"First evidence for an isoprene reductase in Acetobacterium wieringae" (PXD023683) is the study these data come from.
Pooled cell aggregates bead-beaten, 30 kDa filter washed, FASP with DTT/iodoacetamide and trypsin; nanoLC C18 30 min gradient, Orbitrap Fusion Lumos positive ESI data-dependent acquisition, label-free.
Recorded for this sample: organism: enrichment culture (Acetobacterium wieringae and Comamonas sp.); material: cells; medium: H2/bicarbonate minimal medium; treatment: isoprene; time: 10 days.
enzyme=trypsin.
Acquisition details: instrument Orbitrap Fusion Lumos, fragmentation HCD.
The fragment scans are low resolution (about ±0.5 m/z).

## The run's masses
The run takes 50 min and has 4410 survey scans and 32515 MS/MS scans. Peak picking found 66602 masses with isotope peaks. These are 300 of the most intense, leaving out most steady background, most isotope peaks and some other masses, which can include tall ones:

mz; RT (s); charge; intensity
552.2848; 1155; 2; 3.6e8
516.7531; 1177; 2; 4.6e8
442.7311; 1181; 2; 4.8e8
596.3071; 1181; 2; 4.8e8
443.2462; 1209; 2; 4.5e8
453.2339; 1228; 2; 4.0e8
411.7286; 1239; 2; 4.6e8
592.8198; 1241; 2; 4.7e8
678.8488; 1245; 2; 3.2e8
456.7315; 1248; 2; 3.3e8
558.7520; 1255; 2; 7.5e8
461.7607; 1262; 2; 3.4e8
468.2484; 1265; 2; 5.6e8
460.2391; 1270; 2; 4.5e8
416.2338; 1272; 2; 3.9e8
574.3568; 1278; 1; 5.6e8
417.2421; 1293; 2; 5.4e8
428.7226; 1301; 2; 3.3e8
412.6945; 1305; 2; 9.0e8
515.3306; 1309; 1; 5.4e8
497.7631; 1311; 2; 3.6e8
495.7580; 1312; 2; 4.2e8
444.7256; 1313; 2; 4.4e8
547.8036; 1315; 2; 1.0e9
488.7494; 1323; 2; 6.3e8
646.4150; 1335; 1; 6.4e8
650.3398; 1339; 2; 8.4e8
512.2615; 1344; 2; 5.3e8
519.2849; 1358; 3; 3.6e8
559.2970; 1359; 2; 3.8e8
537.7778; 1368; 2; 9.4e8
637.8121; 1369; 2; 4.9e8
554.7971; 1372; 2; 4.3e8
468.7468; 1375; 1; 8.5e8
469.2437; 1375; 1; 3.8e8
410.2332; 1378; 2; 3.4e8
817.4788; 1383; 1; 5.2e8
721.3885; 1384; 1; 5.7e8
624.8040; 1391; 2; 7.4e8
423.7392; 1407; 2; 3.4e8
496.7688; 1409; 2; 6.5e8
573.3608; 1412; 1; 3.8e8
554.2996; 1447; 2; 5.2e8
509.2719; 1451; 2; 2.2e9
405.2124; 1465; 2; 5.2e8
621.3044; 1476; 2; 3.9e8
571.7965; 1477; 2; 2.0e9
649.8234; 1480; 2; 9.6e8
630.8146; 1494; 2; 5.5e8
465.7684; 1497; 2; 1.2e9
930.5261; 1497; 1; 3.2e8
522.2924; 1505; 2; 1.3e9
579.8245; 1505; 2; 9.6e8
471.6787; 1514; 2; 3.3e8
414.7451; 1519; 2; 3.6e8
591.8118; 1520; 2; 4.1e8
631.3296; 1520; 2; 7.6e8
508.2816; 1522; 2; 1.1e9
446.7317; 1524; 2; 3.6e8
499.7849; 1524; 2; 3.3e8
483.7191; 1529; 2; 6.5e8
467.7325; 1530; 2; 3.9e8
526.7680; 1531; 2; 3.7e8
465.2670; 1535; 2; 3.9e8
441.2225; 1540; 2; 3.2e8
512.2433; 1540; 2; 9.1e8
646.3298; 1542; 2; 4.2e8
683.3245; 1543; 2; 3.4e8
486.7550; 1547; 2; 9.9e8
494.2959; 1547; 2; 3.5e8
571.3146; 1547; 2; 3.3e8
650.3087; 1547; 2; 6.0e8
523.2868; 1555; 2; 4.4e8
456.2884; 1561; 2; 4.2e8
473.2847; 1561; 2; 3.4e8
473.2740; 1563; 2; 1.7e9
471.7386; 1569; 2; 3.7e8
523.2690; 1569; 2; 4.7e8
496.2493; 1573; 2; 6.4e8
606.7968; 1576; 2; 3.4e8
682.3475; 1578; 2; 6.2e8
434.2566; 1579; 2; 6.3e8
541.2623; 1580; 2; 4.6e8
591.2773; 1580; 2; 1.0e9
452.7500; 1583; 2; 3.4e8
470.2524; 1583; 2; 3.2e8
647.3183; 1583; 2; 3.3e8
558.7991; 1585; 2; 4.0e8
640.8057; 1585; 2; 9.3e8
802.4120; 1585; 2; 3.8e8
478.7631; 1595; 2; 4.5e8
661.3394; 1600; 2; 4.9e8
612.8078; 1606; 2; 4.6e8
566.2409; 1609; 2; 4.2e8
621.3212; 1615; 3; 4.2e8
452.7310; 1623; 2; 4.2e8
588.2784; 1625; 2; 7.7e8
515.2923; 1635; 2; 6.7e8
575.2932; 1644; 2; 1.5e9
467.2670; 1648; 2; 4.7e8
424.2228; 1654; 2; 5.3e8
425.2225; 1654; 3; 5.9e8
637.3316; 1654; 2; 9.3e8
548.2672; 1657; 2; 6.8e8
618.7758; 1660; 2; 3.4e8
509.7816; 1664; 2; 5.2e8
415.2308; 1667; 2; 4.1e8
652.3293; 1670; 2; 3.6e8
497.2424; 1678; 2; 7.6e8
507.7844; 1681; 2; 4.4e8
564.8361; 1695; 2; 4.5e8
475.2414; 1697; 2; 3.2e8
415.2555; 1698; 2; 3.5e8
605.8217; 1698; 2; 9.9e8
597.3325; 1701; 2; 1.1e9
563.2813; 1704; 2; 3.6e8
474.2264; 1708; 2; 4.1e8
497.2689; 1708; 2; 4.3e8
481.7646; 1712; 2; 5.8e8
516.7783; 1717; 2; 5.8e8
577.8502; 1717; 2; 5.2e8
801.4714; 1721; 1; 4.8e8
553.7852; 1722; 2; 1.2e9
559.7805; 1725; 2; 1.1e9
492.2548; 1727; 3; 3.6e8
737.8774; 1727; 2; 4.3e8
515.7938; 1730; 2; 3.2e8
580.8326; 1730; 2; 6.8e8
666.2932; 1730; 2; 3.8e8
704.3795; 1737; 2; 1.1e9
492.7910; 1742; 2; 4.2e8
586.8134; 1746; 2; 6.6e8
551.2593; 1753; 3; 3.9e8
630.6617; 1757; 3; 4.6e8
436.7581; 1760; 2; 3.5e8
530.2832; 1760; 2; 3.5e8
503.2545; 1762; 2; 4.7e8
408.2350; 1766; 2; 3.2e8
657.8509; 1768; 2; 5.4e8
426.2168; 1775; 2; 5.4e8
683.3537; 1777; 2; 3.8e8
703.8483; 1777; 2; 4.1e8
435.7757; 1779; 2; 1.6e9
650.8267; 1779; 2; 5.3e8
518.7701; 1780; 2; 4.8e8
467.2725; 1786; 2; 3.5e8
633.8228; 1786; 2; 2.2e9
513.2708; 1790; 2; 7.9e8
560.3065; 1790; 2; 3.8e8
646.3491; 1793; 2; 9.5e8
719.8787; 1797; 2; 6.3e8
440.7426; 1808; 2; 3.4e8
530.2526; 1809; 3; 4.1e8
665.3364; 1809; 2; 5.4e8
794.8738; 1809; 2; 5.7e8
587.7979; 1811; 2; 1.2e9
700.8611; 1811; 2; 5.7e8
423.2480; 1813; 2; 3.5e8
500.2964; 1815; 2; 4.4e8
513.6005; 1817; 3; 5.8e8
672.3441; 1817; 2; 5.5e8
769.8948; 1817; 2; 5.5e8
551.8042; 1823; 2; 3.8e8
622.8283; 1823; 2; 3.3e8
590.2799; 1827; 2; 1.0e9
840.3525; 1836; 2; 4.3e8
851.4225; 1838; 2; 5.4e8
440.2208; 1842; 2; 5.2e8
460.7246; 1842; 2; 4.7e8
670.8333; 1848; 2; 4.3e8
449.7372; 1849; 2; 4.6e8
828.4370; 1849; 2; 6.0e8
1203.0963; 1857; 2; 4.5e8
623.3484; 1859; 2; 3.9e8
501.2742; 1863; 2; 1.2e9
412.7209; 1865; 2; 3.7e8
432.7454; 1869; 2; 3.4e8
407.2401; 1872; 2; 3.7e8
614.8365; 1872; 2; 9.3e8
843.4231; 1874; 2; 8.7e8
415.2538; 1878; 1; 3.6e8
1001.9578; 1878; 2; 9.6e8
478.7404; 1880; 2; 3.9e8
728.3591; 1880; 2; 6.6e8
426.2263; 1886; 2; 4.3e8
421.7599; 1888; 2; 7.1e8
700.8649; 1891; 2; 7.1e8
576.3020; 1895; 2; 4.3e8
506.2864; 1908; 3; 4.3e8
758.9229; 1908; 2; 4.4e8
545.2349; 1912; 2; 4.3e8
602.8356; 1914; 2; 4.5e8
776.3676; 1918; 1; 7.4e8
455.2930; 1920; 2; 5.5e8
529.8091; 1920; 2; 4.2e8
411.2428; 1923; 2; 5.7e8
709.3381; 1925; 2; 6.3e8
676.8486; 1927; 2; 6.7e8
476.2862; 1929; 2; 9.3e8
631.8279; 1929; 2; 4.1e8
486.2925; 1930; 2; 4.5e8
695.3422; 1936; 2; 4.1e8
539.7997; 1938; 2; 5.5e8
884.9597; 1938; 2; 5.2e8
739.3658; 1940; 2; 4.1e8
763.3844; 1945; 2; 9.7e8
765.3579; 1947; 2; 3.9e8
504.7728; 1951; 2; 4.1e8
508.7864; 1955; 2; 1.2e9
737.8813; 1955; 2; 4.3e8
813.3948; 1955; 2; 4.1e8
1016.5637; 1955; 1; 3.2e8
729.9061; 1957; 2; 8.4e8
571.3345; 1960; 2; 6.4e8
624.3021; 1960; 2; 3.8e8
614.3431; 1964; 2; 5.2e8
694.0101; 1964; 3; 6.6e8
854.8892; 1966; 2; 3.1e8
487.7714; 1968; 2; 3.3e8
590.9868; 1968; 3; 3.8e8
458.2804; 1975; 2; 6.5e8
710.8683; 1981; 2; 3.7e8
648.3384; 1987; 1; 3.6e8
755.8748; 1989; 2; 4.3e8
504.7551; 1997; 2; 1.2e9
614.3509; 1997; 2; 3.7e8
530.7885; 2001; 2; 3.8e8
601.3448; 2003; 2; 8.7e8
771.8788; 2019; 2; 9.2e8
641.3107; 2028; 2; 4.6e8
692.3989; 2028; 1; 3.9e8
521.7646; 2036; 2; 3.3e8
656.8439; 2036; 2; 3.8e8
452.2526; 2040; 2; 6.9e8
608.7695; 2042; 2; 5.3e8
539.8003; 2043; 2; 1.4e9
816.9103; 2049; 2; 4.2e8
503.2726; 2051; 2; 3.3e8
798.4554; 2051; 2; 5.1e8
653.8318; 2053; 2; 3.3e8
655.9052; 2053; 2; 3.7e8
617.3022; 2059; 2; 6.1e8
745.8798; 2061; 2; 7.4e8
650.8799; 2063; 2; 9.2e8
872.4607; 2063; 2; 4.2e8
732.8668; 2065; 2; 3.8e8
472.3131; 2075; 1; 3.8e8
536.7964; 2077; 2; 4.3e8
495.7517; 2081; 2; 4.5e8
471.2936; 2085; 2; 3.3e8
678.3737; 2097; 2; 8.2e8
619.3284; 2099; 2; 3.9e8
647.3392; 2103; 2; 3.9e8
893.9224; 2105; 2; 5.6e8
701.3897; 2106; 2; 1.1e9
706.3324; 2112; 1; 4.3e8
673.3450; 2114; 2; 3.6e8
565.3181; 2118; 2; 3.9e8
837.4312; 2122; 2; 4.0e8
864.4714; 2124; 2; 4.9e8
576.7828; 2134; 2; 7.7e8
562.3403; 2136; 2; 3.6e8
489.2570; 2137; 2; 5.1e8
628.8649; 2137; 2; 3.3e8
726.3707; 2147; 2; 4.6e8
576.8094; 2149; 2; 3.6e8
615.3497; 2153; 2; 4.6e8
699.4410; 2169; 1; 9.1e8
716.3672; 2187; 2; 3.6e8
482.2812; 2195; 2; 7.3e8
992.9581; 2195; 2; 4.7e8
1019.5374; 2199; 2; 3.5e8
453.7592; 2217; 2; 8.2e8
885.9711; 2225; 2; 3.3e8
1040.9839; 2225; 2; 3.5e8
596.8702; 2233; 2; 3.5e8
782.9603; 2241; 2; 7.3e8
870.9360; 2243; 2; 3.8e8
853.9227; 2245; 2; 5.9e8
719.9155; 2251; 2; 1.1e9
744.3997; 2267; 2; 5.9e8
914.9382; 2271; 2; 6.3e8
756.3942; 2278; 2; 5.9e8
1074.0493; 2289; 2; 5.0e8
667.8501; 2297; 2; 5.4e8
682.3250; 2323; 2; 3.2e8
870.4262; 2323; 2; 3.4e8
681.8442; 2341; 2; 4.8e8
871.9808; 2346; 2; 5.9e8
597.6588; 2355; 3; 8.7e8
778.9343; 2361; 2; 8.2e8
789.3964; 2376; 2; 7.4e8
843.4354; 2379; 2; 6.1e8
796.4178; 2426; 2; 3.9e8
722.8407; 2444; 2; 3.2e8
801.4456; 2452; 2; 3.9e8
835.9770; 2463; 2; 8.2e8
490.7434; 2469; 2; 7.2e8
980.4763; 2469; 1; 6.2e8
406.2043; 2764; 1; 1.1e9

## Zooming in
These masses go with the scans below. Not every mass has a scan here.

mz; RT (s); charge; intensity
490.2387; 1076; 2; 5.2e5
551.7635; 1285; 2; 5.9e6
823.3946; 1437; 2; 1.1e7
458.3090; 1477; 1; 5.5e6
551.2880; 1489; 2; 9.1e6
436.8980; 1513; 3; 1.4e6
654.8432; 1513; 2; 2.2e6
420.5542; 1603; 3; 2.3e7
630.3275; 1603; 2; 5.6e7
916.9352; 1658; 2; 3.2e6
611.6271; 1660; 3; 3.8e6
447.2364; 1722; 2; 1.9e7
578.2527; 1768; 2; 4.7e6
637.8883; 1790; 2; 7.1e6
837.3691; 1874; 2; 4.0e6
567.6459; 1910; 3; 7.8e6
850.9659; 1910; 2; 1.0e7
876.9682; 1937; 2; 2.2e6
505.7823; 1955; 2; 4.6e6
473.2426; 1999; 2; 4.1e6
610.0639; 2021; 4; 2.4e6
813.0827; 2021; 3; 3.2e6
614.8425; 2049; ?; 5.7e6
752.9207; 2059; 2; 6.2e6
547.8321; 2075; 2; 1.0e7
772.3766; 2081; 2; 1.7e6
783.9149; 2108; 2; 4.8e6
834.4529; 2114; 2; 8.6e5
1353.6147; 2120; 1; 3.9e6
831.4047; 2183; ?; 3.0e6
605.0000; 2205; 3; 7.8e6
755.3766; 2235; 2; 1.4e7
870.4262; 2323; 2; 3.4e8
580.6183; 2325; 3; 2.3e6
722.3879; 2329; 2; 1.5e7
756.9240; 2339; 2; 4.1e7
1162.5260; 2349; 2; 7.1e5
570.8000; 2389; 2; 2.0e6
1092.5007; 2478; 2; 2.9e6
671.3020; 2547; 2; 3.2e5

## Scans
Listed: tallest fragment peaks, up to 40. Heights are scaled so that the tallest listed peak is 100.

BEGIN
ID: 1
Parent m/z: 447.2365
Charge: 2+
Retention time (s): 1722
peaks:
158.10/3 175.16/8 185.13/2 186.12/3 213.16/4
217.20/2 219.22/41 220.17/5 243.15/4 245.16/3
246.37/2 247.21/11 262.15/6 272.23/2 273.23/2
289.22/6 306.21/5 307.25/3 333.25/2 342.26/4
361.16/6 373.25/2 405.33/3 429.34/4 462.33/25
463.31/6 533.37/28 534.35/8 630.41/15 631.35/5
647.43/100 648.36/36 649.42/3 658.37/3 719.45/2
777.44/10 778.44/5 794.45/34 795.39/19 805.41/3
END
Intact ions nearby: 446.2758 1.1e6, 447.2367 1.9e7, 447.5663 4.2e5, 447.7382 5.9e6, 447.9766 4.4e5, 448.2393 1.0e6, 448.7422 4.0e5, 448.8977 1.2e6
Putative peptide: VFNAGVMR
Probability correct: 99%
Also possible: -
Assigned peaks:
  647.43 y6
  219.22 a2
  648.36 y6 13C
  794.45 y7
  533.37 y5
  462.33 y4
  795.39 y7 13C
  630.41 y6-NH3
  247.21 b2
  777.44 y7-NH3
  534.35 y5 13C
  175.16 y1
  361.16 b3
  289.22 y2-NH3
  463.31 y4 13C
  778.44 y7-NH3 13C
  631.35 y6-NH3 13C
  306.21 y2
  405.33 y3
  158.10 y1-NH3
  719.45 b7
  333.25 a3

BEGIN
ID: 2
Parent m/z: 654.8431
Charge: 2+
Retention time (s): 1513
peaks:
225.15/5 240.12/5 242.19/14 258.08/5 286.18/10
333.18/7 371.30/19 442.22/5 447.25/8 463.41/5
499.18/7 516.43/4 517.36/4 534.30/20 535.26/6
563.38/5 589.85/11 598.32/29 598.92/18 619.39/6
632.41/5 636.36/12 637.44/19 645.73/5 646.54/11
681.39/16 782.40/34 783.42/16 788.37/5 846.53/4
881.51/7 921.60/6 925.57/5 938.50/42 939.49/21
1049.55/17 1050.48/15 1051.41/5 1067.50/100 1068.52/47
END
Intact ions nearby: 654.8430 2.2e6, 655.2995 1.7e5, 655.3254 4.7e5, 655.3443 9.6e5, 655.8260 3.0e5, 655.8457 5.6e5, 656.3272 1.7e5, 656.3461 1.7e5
Putative peptide: LKEGVTFSNGEK
Probability correct: 99%
Also possible: -
Assigned peaks:
  1067.50 y10
  1068.52 y10 13C
  938.50 y9
  782.40 y7
  598.32 y11(2+)
  939.49 y9 13C
  534.30 y5
  371.30 b3
  1049.55 y10-H2O
  783.42 y7 13C
  681.39 y6
  242.19 b2
  447.25 y4
  881.51 y8
  333.18 y3
  535.26 y5 13C
  921.60 y9-NH3
  225.15 b2-NH3
  258.08 y2-H2O

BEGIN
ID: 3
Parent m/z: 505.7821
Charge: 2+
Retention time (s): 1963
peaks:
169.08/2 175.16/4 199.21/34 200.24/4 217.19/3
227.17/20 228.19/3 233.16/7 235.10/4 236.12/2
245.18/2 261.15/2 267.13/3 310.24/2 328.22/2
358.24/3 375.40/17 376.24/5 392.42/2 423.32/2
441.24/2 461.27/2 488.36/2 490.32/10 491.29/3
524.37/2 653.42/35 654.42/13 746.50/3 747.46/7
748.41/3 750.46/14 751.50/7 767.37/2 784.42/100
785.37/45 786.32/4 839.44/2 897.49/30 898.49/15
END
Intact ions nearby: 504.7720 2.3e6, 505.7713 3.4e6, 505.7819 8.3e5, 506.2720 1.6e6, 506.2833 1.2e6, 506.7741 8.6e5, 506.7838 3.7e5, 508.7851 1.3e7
Putative peptide: IFPETIYK
Probability correct: 90%
Also possible: -
Assigned peaks:
  653.42 y5
  897.49 y7
  898.49 y7 13C
  750.46 y6
  654.42 y5 13C
  233.16 a2
  751.50 y6 13C
  358.24 b3
  261.15 b2
  524.37 y4
  310.24 y2
  423.32 y3

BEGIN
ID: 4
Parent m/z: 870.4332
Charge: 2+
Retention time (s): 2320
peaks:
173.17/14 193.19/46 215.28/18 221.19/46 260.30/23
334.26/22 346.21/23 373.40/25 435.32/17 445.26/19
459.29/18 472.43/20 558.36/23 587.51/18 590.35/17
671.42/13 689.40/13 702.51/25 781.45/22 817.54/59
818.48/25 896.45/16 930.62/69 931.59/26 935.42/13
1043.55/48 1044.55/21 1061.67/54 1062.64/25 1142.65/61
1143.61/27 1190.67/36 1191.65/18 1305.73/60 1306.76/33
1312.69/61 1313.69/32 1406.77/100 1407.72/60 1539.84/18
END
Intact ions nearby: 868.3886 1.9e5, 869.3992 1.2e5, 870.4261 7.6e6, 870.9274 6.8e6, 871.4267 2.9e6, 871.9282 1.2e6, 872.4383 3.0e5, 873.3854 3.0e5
Putative peptide: TVGGIGIVFDSEDQFR
Probability correct: 90%
Also possible: -
Assigned peaks:
  1142.65 y9
  1312.69 y11
  1043.55 y8
  1313.69 y11 13C
  1143.61 y9 13C
  781.45 y6
  1044.55 y8 13C
  1539.84 y14
  896.45 y7
  173.17 a2

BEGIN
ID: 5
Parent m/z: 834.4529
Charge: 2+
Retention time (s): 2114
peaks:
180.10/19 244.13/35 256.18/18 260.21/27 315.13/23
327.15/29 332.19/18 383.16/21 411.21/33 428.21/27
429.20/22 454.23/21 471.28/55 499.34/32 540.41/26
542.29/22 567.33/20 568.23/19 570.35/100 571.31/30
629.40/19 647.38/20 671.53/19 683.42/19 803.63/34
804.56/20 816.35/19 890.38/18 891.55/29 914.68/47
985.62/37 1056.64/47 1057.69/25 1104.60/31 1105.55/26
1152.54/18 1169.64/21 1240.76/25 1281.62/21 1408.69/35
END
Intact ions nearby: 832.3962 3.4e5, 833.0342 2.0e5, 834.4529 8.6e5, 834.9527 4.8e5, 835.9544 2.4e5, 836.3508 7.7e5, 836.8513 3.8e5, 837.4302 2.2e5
Putative peptide: GDALAAIAAGSSIPTGAPK
Probability correct: 99%
Also possible: -
Assigned peaks:
  570.35 y6
  471.28 a6
  1056.64 y12
  914.68 y10
  985.62 y11
  244.13 b3 or y2
  499.34 b6
  571.31 y6 13C
  428.21 b5
  1057.69 y12 13C
  1240.76 y14
  315.13 y3
  1169.64 y13
  647.38 y15-H2O(2+)
  683.42 y7 or b8

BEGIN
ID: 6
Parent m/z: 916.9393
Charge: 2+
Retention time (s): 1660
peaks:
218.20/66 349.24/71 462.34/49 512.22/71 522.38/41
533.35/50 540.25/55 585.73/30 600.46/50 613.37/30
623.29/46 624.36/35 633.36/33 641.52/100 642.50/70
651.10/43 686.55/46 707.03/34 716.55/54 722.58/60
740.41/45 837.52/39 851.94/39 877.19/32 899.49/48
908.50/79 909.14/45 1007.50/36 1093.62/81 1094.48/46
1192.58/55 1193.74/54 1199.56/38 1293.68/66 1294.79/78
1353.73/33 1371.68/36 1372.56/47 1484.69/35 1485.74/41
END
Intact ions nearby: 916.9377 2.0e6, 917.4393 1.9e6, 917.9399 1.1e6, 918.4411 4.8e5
Putative peptide: ISDSHTVSDQETALMAK
Probability correct: 99%
Also possible: -
Assigned peaks:
  1093.62 y10
  349.24 y3
  1293.68 y12
  218.20 y2
  1192.58 y11
  540.25 b5
  533.35 y5
  600.46 b11(2+)
  462.34 y4
  623.29 b6-H2O
  1094.48 y10 13C
  686.55 b13(2+)
  740.41 b7
  1485.74 b14 13C
  1199.56 b11
  1371.68 b13
  1484.69 b14
  613.37 a6

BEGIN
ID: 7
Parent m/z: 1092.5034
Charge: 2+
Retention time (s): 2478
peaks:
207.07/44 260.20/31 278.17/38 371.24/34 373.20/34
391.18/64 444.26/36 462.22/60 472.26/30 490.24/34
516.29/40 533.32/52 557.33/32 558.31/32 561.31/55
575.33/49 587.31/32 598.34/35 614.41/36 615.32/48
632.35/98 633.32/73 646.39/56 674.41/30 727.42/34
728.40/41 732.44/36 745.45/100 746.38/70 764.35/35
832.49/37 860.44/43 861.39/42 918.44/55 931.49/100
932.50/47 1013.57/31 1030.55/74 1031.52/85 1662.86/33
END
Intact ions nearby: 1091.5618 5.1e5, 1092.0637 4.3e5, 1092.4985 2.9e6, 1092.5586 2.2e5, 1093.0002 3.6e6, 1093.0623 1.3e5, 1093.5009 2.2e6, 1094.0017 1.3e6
Putative peptide: AVGFDAALGEVSTGQSDGMIAGM
Probability correct: 90%
Also possible: -
Assigned peaks:
  745.45 b8
  931.49 b10
  632.35 b7
  1030.55 b11
  391.18 y4
  462.22 a5
  561.31 b6
  533.32 a6
  932.50 b10 13C
  207.07 y2
  278.17 y3
  614.41 b7-H2O
  373.20 y4-H2O
  490.24 b5
  727.42 b8-H2O
  1662.86 b18
  260.20 y3-H2O
  472.26 b5-H2O

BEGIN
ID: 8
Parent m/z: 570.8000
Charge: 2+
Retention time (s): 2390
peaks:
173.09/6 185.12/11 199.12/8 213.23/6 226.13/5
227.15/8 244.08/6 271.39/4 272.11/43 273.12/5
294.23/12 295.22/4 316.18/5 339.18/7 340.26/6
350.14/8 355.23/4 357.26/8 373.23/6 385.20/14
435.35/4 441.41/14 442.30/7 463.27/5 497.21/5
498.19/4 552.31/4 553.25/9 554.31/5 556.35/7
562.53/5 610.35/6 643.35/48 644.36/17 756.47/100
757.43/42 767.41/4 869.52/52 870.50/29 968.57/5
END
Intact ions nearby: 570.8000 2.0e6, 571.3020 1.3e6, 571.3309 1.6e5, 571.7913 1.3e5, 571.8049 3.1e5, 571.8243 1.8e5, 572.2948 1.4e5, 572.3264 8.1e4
Putative peptide: GDVIISDFFK
Probability correct: 99%
Also possible: -
Assigned peaks:
  756.47 y6
  869.52 y7
  643.35 y5
  272.11 b3
  757.43 y6 13C
  870.50 y7 13C
  644.36 y5 13C
  385.20 b4
  441.41 y3
  294.23 y2
  357.26 a4
  556.35 y4
  173.09 b2
  244.08 a3
  968.57 y8
  435.35 y7(2+)

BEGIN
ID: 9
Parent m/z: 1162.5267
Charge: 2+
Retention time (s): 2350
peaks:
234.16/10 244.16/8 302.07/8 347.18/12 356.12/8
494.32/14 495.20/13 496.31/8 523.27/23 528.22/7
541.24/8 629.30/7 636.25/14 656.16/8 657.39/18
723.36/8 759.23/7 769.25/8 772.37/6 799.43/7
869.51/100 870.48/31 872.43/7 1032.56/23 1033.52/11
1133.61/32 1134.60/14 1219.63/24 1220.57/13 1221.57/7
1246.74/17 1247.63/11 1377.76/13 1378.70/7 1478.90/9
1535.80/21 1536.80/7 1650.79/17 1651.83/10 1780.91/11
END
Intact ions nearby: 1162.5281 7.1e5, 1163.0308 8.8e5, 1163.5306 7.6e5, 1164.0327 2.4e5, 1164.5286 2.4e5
Putative peptide: GMIDQEDGTMITYPDYFISK
Probability correct: 99%
Also possible: -
Assigned peaks:
  869.51 y7
  1133.61 y9
  870.48 y7 13C
  1032.56 y8
  1535.80 y13
  657.39 y5
  1650.79 y14
  1246.74 y10
  1134.60 y9 13C
  494.32 y4
  1377.76 y11
  347.18 y3
  1247.63 y10 13C
  1033.52 y8 13C
  1651.83 y14 13C
  234.16 y2
  1478.90 y12
  302.07 b3
  528.22 b5-NH3
  1536.80 y13 13C
  1378.70 y11 13C

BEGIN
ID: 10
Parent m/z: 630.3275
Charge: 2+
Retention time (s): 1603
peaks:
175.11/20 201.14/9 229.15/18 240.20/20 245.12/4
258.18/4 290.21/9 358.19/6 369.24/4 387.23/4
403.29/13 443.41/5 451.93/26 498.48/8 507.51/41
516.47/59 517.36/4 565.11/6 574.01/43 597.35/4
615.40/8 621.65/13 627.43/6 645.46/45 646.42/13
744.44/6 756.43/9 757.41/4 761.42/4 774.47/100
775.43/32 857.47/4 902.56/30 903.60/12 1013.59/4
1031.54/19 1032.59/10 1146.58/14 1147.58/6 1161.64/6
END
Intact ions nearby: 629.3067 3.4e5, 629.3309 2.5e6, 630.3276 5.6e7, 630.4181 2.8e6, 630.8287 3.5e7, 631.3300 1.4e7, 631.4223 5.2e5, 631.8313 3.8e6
Putative peptide: LDEKEELIDR
Probability correct: 99%
Also possible: -
Assigned peaks:
  774.47 y6
  516.47 y4 or y8(2+)
  645.46 y5
  574.01 y9(2+)
  507.51 y8-H2O(2+)
  775.43 y6 13C
  902.56 y7
  451.93 y7(2+)
  175.11 y1
  1031.54 y8
  229.15 b2
  1146.58 y9
  621.65 p-H2O(2+)
  646.42 y5 13C
  403.29 y3
  903.60 y7 13C
  1032.59 y8 13C
  756.43 y6-H2O
  201.14 a2
  290.21 y2
  615.40 b5
  498.48 y4-H2O
  1147.58 y9 13C
  627.43 y5-H2O
  744.44 b6
  358.19 b3
  857.47 b7
  1013.59 y8-H2O
  597.35 b5-H2O

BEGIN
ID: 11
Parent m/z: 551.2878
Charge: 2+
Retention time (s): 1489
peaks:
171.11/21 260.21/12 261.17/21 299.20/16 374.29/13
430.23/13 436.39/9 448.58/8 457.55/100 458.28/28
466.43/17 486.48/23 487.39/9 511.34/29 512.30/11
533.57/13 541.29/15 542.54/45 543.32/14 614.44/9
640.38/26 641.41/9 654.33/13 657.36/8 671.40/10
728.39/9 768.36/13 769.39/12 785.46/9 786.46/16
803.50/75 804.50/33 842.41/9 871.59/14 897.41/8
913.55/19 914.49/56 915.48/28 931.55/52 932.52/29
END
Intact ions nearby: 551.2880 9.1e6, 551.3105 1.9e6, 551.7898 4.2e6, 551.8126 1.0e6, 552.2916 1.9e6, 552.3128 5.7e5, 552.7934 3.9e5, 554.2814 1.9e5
Putative peptide: GIQYEHLNK
Probability correct: 99%
Also possible: -
Assigned peaks:
  803.50 y6
  914.49 y7-NH3
  931.55 y7
  542.54 p-H2O(2+)
  804.50 y6 13C
  511.34 y4
  932.52 y7 13C
  915.48 y7-NH3 13C
  640.38 y5
  171.11 b2
  261.17 y2
  466.43 y7(2+)
  786.46 y6-NH3
  299.20 b3
  374.29 y3
  512.30 y4 13C
  785.46 y6-H2O
  641.41 y5 13C
  728.39 b6

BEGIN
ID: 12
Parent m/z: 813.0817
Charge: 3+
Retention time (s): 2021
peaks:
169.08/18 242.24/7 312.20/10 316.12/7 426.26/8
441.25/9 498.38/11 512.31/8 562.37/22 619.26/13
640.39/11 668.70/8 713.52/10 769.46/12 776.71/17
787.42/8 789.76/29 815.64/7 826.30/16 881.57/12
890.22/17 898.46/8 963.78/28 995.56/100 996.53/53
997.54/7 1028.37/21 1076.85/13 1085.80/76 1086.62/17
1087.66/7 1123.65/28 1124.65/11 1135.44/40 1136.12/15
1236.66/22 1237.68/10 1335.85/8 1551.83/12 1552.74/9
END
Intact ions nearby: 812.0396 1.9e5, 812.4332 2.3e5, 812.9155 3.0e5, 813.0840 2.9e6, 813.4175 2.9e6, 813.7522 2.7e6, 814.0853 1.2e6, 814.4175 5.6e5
Putative peptide: APVDEFQVSEVIKPEETIHGGR
Probability correct: 99%
Also possible: -
Assigned peaks:
  995.56 y9
  1085.80 y19(2+)
  996.53 y9 13C
  1135.44 y20(2+)
  789.76 y21(3+)
  1123.65 y10
  963.78 y17(2+)
  562.37 y10(2+)
  1236.66 y11
  1028.37 y18(2+)
  169.08 b2
  776.71 y14(2+)
  890.22 y16(2+)
  826.30 y15(2+) or b15-H2O(2+)
  619.26 y11(2+)
  1551.83 y14
  769.46 y7
  1124.65 y10 13C
  498.38 y9(2+)
  640.39 y6
  1237.68 y11 13C
  1552.74 y14 13C
  512.31 b5
  426.26 y4
  1335.85 y12
  787.42 b7
  668.70 y12(2+)
  898.46 y8

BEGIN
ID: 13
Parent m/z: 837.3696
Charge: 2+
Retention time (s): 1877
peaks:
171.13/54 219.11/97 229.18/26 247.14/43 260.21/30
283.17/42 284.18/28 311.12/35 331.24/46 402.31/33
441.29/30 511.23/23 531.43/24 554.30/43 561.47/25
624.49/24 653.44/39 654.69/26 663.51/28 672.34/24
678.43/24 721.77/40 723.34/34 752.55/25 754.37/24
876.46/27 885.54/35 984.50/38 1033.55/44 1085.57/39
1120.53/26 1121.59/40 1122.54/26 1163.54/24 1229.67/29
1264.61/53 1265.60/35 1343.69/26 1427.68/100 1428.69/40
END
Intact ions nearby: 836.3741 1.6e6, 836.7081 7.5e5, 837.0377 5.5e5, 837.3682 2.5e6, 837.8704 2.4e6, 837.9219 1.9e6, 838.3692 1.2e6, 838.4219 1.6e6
Putative peptide: VVDGDGFSKEEPMTY
Probability correct: 60%
Also possible: something unlisted, probability 40%
Assigned peaks:
  171.13 a2
  283.17 y2
  984.50 y8
  1343.69 y12-NH3
  1163.54 b11
  672.34 b7-H2O
  511.23 y4

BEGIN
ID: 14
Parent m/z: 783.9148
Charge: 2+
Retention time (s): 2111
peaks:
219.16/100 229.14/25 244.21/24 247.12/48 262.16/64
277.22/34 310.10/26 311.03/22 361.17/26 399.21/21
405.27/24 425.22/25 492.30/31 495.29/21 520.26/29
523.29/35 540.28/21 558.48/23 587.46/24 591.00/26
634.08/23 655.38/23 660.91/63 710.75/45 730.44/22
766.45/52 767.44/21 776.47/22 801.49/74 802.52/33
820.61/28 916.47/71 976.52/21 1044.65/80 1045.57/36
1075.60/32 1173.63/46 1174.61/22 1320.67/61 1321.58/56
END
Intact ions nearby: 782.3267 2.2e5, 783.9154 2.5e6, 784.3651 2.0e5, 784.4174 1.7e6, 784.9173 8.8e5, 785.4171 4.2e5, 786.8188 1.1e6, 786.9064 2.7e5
Putative peptide: FVFEKDPIVMVDK
Probability correct: 99%
Also possible: -
Assigned peaks:
  219.16 a2
  1044.65 y9
  801.49 y7
  916.47 y8
  262.16 y2
  660.91 y11(2+)
  1320.67 y11
  1321.58 y11 13C
  766.45 b6
  247.12 b2
  1173.63 y10
  710.75 y12(2+) or b12(2+)
  1045.57 y9 13C
  523.29 b4
  802.52 y7 13C
  1075.60 b9
  492.30 y4
  361.17 y3
  229.14 b2-H2O
  244.21 y2-H2O
  587.46 y10(2+)
  1174.61 y10 13C
  976.52 b8
  495.29 a4
  767.44 b6 13C

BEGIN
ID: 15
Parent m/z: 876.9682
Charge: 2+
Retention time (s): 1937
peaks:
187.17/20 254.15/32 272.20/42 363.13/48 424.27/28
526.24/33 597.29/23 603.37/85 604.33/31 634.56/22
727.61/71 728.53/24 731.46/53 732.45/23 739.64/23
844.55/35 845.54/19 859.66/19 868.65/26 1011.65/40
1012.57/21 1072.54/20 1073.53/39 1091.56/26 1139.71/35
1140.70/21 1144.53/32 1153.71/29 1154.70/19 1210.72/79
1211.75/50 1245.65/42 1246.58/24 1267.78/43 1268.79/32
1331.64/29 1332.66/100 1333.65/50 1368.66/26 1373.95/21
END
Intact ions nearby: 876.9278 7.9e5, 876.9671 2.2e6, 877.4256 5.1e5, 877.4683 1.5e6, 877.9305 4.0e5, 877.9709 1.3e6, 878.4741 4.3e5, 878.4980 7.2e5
Putative peptide: GQGGWGGPLVIKPTEEK
Probability correct: 99%
Also possible: -
Assigned peaks:
  603.37 y5
  1210.72 y11
  727.61 y13(2+)
  731.46 y6
  1211.75 y11 13C
  1267.78 y12
  272.20 a4
  844.55 y7
  526.24 b6-NH3
  1268.79 y12 13C
  604.33 y5 13C
  1153.71 y10
  732.45 y6 13C
  739.64 b15(2+)
  634.56 y12(2+)
  845.54 y7 13C
  1154.70 y10 13C

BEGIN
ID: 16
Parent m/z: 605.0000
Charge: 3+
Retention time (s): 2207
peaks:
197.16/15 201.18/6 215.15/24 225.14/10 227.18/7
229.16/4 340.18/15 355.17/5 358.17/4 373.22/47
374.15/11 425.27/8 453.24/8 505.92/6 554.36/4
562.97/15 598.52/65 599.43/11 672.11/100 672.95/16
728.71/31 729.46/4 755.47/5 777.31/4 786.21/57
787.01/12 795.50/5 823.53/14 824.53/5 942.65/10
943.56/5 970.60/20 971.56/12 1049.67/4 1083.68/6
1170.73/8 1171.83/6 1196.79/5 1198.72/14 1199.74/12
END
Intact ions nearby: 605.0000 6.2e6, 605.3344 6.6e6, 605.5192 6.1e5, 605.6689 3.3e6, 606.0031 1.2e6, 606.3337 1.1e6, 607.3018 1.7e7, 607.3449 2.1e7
Putative peptide: ELDLFANVRPVSVPEK
Probability correct: 99%
Also possible: -
Assigned peaks:
  672.11 y12(2+)
  598.52 y11(2+)
  786.21 y14(2+)
  373.22 y3
  728.71 y13(2+)
  215.15 a2
  562.97 y10(2+)
  340.18 b3-H2O
  374.15 y3 13C
  225.14 b2-H2O
  453.24 b4-H2O
  505.92 y9(2+)
  755.47 y7
  355.17 y3-H2O
  358.17 b3

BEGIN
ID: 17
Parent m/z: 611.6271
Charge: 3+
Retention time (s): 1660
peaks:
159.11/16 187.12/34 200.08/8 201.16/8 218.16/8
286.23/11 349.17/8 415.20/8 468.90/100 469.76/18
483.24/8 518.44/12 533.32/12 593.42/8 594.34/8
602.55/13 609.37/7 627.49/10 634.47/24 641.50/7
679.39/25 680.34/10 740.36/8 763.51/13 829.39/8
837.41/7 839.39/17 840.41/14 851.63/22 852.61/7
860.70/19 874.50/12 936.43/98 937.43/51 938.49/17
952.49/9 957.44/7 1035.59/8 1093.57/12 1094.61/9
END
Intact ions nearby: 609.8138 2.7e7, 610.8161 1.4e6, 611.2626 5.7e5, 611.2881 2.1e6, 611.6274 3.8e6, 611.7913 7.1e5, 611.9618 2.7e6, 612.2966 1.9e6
Same neutral mass as scan 6, in a different charge state and at about the same time. Recurring here: that scan's b7, y2, y3, y5 and y10.
Putative peptide: ISDSHTVSDQETALMAK
Probability correct: 99%
Also possible: -
Assigned peaks:
  634.47 y6
  851.63 y16-H2O(2+)
  860.70 y16(2+)
  763.51 y7
  533.32 y5
  1093.57 y10
  874.50 y8-NH3
  1094.61 y10 13C
  740.36 b7
  349.17 y3
  218.16 y2
  641.50 b6

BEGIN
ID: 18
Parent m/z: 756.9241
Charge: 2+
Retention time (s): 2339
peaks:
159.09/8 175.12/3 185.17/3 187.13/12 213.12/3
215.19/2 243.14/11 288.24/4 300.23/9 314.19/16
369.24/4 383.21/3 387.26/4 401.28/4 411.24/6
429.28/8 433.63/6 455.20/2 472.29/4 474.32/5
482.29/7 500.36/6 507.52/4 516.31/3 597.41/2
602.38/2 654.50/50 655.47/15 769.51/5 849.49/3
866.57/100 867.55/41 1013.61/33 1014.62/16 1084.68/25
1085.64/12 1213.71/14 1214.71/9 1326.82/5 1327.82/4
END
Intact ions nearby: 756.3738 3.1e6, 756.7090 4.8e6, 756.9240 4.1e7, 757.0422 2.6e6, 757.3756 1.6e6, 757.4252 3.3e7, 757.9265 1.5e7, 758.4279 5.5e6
Putative peptide: SVLEAFPDGPVIIR
Probability correct: 99%
Also possible: -
Assigned peaks:
  866.57 y8
  654.50 y6
  867.55 y8 13C
  1013.61 y9
  1084.68 y10
  1014.62 y9 13C
  655.47 y6 13C
  1213.71 y11
  187.13 b2
  1085.64 y10 13C
  1214.71 y11 13C
  300.23 b3
  159.09 a2
  429.28 b4
  482.29 b5-H2O
  411.24 b4-H2O
  769.51 y7
  1326.82 y12
  507.52 y9(2+)
  472.29 a5
  1327.82 y12 13C
  288.24 y2
  849.49 y8-NH3
  175.12 y1
  597.41 y5

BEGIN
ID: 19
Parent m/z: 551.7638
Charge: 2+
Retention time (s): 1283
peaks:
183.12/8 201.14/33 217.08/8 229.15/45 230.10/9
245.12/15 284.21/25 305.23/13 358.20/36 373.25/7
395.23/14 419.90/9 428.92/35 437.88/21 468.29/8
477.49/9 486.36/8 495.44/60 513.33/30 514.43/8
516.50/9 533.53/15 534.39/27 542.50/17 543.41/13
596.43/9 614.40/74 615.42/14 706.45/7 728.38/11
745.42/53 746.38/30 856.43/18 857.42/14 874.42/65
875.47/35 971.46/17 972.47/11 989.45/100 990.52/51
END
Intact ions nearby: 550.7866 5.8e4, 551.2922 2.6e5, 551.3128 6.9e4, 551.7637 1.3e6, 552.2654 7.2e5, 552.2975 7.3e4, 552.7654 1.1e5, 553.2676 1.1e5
Putative peptide: IDEMTTQHK
Probability correct: 99%
Also possible: -
Assigned peaks:
  989.45 y8
  614.40 y5
  874.42 y7
  495.44 y8(2+)
  745.42 y6
  990.52 y8 13C
  229.15 b2
  358.20 b3
  875.47 y7 13C
  201.14 a2
  513.33 y4
  746.38 y6 13C
  284.21 y2
  437.88 y7(2+)
  856.43 y7-H2O
  971.46 y8-H2O
  395.23 y3-NH3
  615.42 y5 13C
  728.38 y6-NH3
  596.43 y5-H2O
  486.36 y8-H2O(2+)
  514.43 y4 13C
  373.25 y6(2+)

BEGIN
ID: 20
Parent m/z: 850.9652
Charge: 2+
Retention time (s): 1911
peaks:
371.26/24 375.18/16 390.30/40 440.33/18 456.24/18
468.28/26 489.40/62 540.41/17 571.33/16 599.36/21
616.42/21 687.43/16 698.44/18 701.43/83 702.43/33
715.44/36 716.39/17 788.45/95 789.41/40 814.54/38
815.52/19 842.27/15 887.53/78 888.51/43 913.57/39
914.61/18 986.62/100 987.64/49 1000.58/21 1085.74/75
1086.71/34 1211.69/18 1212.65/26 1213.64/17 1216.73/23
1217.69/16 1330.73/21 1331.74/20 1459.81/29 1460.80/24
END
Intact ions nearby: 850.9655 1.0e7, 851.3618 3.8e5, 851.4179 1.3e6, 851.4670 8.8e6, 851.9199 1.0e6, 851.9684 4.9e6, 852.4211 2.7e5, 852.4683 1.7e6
Putative peptide: KLENMVVVSPDVGSVK
Probability correct: 99%
Also possible: -
Assigned peaks:
  986.62 y10
  788.45 y8
  701.43 y7
  887.53 y9
  1085.74 y11
  489.40 y5
  987.64 y10 13C
  888.51 y9 13C
  390.30 y4
  789.41 y8 13C
  913.57 b8
  814.54 b7
  715.44 b6
  1086.71 y11 13C
  702.43 y7 13C
  1459.81 y14
  468.28 b4-NH3
  1212.65 b11
  1460.80 y14 13C
  371.26 b3
  1216.73 y12
  1330.73 y13
  616.42 b5
  599.36 b5-NH3
  1000.58 b9
  1331.74 y13 13C
  815.52 b7 13C
  698.44 b6-NH3
  914.61 b8 13C
  1213.64 b11 13C
  716.39 b6 13C
  1217.69 y12 13C
  687.43 a6
  842.27 p-H2O(2+)

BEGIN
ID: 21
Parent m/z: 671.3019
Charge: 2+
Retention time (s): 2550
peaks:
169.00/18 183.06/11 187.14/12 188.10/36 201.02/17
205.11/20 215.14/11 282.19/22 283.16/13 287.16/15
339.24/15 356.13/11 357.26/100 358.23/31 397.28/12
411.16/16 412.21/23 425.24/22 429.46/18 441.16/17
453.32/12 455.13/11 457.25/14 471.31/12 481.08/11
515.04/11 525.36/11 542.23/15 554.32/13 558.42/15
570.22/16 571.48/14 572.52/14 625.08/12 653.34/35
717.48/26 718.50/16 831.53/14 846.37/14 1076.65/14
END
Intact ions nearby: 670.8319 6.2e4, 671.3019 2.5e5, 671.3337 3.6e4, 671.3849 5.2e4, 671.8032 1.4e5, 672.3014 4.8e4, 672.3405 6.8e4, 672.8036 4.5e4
Putative peptide: not identified

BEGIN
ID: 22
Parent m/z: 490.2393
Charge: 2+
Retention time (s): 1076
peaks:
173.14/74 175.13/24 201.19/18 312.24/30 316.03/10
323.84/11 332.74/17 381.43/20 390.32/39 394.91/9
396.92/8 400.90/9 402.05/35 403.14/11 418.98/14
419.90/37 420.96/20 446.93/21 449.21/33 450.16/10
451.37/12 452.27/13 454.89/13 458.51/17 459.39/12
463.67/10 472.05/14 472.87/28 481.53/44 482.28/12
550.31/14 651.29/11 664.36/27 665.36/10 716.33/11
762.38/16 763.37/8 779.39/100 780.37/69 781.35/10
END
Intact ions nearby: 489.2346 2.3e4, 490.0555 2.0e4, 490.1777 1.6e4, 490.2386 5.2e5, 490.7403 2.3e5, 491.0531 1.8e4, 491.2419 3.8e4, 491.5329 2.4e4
Putative peptide: SLDNTHHR
Probability correct: 99%
Also possible: -
Assigned peaks:
  779.39 y6
  173.14 a2
  481.53 p-H2O(2+)
  390.32 y6(2+)
  449.21 y3
  312.24 y2
  664.36 y5
  175.13 y1
  446.93 y7(2+)
  201.19 b2
  332.74 y5(2+)
  762.38 y6-NH3
  550.31 y4
  651.29 b6-NH3
  665.36 y5 13C
  316.03 b3
  450.16 y3 13C
  763.37 y6-NH3 13C

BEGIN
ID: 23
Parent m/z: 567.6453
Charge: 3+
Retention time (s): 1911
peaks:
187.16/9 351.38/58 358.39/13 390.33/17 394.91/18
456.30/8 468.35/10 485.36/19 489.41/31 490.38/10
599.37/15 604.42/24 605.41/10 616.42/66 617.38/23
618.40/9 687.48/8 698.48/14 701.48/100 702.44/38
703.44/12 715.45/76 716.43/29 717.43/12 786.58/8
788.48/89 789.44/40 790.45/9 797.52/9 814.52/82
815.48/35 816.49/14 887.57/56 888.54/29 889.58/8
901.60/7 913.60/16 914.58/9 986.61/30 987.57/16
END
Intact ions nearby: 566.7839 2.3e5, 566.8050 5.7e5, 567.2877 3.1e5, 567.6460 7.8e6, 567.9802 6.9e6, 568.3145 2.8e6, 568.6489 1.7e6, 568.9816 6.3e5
The same neutral mass as scan 20, in a different charge state and at about the same time. The peaks in common include scan 20's b7, b8, y4, y5, y7, y8, y9 and y10.
Putative peptide: KLENMVVVSPDVGSVK
Probability correct: 99%
Also possible: -
Assigned peaks:
  701.48 y7
  788.48 y8
  814.52 b7
  715.45 b6
  616.42 b5
  351.38 y7(2+)
  887.57 y9
  789.44 y8 13C
  702.44 y7 13C
  815.48 b7 13C
  489.41 y5
  986.61 y10
  716.43 b6 13C
  888.54 y9 13C
  604.42 y6
  617.38 b5 13C
  485.36 b4
  394.91 y8(2+)
  390.33 y4
  913.60 b8
  987.57 y10 13C
  599.37 b5-NH3
  698.48 b6-NH3
  358.39 b6(2+)
  490.38 y5 13C
  468.35 b4-NH3
  605.41 y6 13C
  914.58 b8 13C
  797.52 b7-NH3
  786.58 a7
  687.48 a6

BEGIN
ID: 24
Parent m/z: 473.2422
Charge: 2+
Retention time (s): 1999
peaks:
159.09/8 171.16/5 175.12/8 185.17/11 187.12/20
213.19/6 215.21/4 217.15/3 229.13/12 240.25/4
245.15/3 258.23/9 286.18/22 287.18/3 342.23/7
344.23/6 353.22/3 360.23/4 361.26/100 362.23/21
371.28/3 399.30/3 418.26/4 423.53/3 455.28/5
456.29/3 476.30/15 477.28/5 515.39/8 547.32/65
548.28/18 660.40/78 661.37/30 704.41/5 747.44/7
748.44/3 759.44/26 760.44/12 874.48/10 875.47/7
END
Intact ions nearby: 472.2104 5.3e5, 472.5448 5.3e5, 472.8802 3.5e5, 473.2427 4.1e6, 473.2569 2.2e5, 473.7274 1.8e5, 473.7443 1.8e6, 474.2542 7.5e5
Putative peptide: ADVLADWR
Probability correct: 99%
Also possible: -
Assigned peaks:
  361.26 y2
  660.40 y5
  547.32 y4
  661.37 y5 13C
  759.44 y6
  286.18 b3
  362.23 y2 13C
  187.12 b2
  548.28 y4 13C
  476.30 y3
  760.44 y6 13C
  874.48 y7
  258.23 a3
  175.12 y1
  875.47 y7 13C
  344.23 y2-NH3
  477.28 y3 13C
  399.30 b4

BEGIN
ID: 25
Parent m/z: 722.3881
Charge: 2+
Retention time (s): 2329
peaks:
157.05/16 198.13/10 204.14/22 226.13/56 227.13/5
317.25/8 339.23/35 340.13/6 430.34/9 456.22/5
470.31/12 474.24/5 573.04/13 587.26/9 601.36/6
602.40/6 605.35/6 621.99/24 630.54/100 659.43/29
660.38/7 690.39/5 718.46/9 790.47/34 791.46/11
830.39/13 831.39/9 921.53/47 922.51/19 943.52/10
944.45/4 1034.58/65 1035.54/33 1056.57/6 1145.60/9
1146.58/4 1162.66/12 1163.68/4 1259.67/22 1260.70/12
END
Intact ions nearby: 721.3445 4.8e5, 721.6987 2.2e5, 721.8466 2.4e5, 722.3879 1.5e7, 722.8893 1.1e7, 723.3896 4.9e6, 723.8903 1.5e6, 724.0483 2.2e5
Putative peptide: AIPQLMMGGDLIGK
Probability correct: 99%
Also possible: -
Assigned peaks:
  630.54 y12(2+)
  1034.58 y10
  921.53 y9
  790.47 y8
  1035.54 y10 13C
  659.43 y7
  1259.67 y12
  204.14 y2
  922.51 y9 13C
  157.05 a2
  573.04 y11-H2O(2+)
  1162.66 y11
  1260.70 y12 13C
  791.46 y8 13C
  1145.60 y11-NH3
  430.34 y4
  317.25 y3
  660.38 y7 13C
  602.40 y6
  1146.58 y11-NH3 13C
  1163.68 y11 13C

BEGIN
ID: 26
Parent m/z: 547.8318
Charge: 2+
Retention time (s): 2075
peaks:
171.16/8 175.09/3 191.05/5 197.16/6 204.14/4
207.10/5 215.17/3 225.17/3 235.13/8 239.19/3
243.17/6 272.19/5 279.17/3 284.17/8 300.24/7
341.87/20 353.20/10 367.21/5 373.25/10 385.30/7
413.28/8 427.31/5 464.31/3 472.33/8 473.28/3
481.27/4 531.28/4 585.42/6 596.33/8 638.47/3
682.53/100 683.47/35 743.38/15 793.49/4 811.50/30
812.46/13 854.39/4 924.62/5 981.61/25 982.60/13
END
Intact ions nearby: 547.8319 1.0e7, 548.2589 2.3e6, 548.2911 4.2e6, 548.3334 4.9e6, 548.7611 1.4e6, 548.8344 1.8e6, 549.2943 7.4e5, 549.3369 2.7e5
Putative peptide: IGIEPLVTPR
Probability correct: 99%
Also possible: -
Assigned peaks:
  682.53 y6
  683.47 y6 13C
  811.50 y7
  981.61 y9
  341.87 y6(2+)
  812.46 y7 13C
  982.60 y9 13C
  373.25 y3
  284.17 b3
  171.16 b2
  413.28 b4
  472.33 y4
  385.30 a4
  585.42 y5
  924.62 y8
  272.19 y2
  793.49 y7-H2O
  473.28 y4 13C
  175.09 y1

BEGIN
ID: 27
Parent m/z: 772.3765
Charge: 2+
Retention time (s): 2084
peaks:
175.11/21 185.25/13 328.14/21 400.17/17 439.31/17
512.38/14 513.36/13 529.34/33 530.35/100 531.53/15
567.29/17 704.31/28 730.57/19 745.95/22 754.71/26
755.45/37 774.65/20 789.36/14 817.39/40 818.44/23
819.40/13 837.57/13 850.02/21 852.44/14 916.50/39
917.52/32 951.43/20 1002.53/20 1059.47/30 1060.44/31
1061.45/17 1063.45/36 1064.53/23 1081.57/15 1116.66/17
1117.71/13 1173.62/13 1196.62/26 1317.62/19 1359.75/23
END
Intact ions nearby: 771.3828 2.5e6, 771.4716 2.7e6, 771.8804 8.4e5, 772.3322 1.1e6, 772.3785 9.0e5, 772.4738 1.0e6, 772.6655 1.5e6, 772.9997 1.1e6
Putative peptide: not identified

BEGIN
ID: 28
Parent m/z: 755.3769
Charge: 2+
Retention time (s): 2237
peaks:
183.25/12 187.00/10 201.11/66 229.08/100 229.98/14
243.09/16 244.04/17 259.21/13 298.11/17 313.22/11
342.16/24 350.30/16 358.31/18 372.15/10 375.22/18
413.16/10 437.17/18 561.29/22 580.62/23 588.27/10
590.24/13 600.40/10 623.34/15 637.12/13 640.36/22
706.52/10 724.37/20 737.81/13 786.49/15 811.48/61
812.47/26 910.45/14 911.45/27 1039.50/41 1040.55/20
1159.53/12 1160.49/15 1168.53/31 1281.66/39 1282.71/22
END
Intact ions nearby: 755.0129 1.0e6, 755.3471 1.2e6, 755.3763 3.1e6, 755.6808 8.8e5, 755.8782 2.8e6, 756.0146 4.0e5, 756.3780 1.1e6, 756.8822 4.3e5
Putative peptide: VELEEVSYWVEK
Probability correct: 99%
Also possible: -
Assigned peaks:
  229.08 b2
  201.11 a2
  811.48 y6
  1039.50 y8
  1281.66 y10
  1168.53 y9
  812.47 y6 13C
  342.16 b3
  1282.71 y10 13C
  561.29 y4
  724.37 y5
  1040.55 y8 13C
  375.22 y3
  786.49 b7
  910.45 y7
  259.21 y2-NH3
  600.40 b5

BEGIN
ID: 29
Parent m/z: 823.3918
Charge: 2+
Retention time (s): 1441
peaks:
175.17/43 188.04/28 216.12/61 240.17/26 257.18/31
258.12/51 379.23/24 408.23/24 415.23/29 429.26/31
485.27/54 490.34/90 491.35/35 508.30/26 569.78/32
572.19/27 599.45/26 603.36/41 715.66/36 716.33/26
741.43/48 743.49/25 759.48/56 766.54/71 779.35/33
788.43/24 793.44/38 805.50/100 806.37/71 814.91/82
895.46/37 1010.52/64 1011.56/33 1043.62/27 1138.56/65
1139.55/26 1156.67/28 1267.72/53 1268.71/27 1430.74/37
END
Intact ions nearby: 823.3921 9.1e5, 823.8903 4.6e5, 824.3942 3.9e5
Putative peptide: NTYEKDEYISQQK
Probability correct: 99%
Also possible: -
Assigned peaks:
  490.34 y4
  766.54 y6 or y12(2+)
  1138.56 y9
  1010.52 y8
  216.12 b2
  1267.72 y10
  603.36 y5
  1430.74 y11
  895.46 y7
  491.35 y4 13C
  1011.56 y8 13C
  569.78 y9(2+)
  257.18 y2-H2O
  1156.67 b9
  188.04 a2
  1268.71 y10 13C
  1043.62 b8
  508.30 b4
  716.33 y11(2+)
  379.23 b3

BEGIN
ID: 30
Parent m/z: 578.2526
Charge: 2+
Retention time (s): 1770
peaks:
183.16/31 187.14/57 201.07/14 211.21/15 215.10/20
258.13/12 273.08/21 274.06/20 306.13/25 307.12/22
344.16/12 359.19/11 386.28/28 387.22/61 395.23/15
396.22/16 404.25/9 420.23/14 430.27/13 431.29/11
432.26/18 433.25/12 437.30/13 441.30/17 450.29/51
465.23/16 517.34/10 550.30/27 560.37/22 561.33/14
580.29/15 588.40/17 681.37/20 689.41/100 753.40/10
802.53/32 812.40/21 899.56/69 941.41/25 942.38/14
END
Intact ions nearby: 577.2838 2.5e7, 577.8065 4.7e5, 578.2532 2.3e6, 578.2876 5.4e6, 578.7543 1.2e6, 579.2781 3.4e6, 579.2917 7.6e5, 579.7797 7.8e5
Putative peptide: DVEMTFNDGK
Probability correct: 90%
Also possible: -
Assigned peaks:
  187.14 a2
  941.41 y8
  812.40 y7
  215.10 b2
  681.37 y6
  580.29 y5
  942.38 y8 13C
  433.25 y4
  344.16 b3

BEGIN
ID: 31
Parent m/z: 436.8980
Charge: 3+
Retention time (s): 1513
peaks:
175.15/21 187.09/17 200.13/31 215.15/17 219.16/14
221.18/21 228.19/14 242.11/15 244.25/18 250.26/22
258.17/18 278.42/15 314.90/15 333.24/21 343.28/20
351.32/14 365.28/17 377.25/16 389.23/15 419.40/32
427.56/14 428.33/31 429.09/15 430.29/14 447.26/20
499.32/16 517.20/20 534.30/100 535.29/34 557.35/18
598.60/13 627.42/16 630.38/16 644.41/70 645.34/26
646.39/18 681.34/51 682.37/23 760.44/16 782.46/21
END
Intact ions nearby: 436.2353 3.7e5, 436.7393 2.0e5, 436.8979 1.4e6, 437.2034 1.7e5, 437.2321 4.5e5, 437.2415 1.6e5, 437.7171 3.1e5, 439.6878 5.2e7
The same neutral mass as scan 2, at another charge and at about the same time. The peaks in common include that scan's y3, y4, y5, y6, y7 and y11(2+).
Putative peptide: LKEGVTFSNGEK
Probability correct: 99%
Also possible: -
Assigned peaks:
  534.30 y5
  681.34 y6
  535.29 y5 13C
  428.33 b4
  682.37 y6 13C
  333.24 y3
  782.46 y7
  343.28 a3
  517.20 b10(2+) or y5-NH3
  447.26 y4
  258.17 y2-H2O
  314.90 b6(2+)
  598.60 y11(2+)

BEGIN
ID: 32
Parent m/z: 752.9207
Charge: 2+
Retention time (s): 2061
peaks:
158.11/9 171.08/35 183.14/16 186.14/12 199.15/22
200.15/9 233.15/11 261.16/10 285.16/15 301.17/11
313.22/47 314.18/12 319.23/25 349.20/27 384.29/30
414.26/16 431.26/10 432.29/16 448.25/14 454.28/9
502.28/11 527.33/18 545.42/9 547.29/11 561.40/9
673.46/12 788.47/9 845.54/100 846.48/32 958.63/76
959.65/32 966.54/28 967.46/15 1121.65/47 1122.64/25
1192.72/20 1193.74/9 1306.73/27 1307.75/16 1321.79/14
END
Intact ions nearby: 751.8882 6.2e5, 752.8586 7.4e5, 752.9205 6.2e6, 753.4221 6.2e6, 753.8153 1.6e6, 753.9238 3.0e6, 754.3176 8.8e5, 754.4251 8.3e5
Putative peptide: VVNAYIGDQLIATK
Probability correct: 99%
Also possible: -
Assigned peaks:
  845.54 y8
  958.63 y9
  1121.65 y10
  313.22 b3
  171.08 a2
  846.48 y8 13C
  959.65 y9 13C
  384.29 b4
  1306.73 y12
  319.23 y3
  1122.64 y10 13C
  199.15 b2
  1192.72 y11
  527.33 y5-H2O
  432.29 y4
  414.26 y4-H2O or y8-H2O(2+)
  1307.75 y12 13C
  285.16 a3
  673.46 y6
  301.17 y3-H2O
  547.29 b5
  1193.74 y11 13C
  545.42 y5
  788.47 y7
  561.40 y10(2+)

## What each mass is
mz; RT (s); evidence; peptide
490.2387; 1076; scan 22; SLDNTHHR
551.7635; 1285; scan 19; IDEMTTQHK
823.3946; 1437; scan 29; NTYEKDEYISQQK
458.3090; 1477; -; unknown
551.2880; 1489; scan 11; GIQYEHLNK
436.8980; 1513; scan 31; LKEGVTFSNGEK
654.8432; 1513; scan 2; LKEGVTFSNGEK
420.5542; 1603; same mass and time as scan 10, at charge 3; LDEKEELIDR
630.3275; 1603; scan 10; LDEKEELIDR
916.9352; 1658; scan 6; ISDSHTVSDQETALMAK
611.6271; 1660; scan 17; ISDSHTVSDQETALMAK
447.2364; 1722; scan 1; VFNAGVMR
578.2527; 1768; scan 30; DVEMTFNDGK
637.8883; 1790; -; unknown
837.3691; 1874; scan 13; VVDGDGFSKEEPMTY (uncertain)
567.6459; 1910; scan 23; KLENMVVVSPDVGSVK
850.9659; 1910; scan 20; KLENMVVVSPDVGSVK
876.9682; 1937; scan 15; GQGGWGGPLVIKPTEEK
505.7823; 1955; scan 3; IFPETIYK
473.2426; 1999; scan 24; ADVLADWR
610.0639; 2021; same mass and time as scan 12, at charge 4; APVDEFQVSEVIKPEETIHGGR
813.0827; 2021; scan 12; APVDEFQVSEVIKPEETIHGGR
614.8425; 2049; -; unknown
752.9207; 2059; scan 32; VVNAYIGDQLIATK
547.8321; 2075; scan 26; IGIEPLVTPR
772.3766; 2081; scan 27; unknown
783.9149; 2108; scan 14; FVFEKDPIVMVDK
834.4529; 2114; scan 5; GDALAAIAAGSSIPTGAPK
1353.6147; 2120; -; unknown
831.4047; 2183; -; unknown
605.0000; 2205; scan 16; ELDLFANVRPVSVPEK
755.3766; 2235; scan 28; VELEEVSYWVEK
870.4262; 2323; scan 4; TVGGIGIVFDSEDQFR
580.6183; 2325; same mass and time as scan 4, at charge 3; TVGGIGIVFDSEDQFR
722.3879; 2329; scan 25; AIPQLMMGGDLIGK
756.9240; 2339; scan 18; SVLEAFPDGPVIIR
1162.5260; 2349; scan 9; GMIDQEDGTMITYPDYFISK
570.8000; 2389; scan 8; GDVIISDFFK
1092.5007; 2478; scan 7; AVGFDAALGEVSTGQSDGMIAGM
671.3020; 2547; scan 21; unknown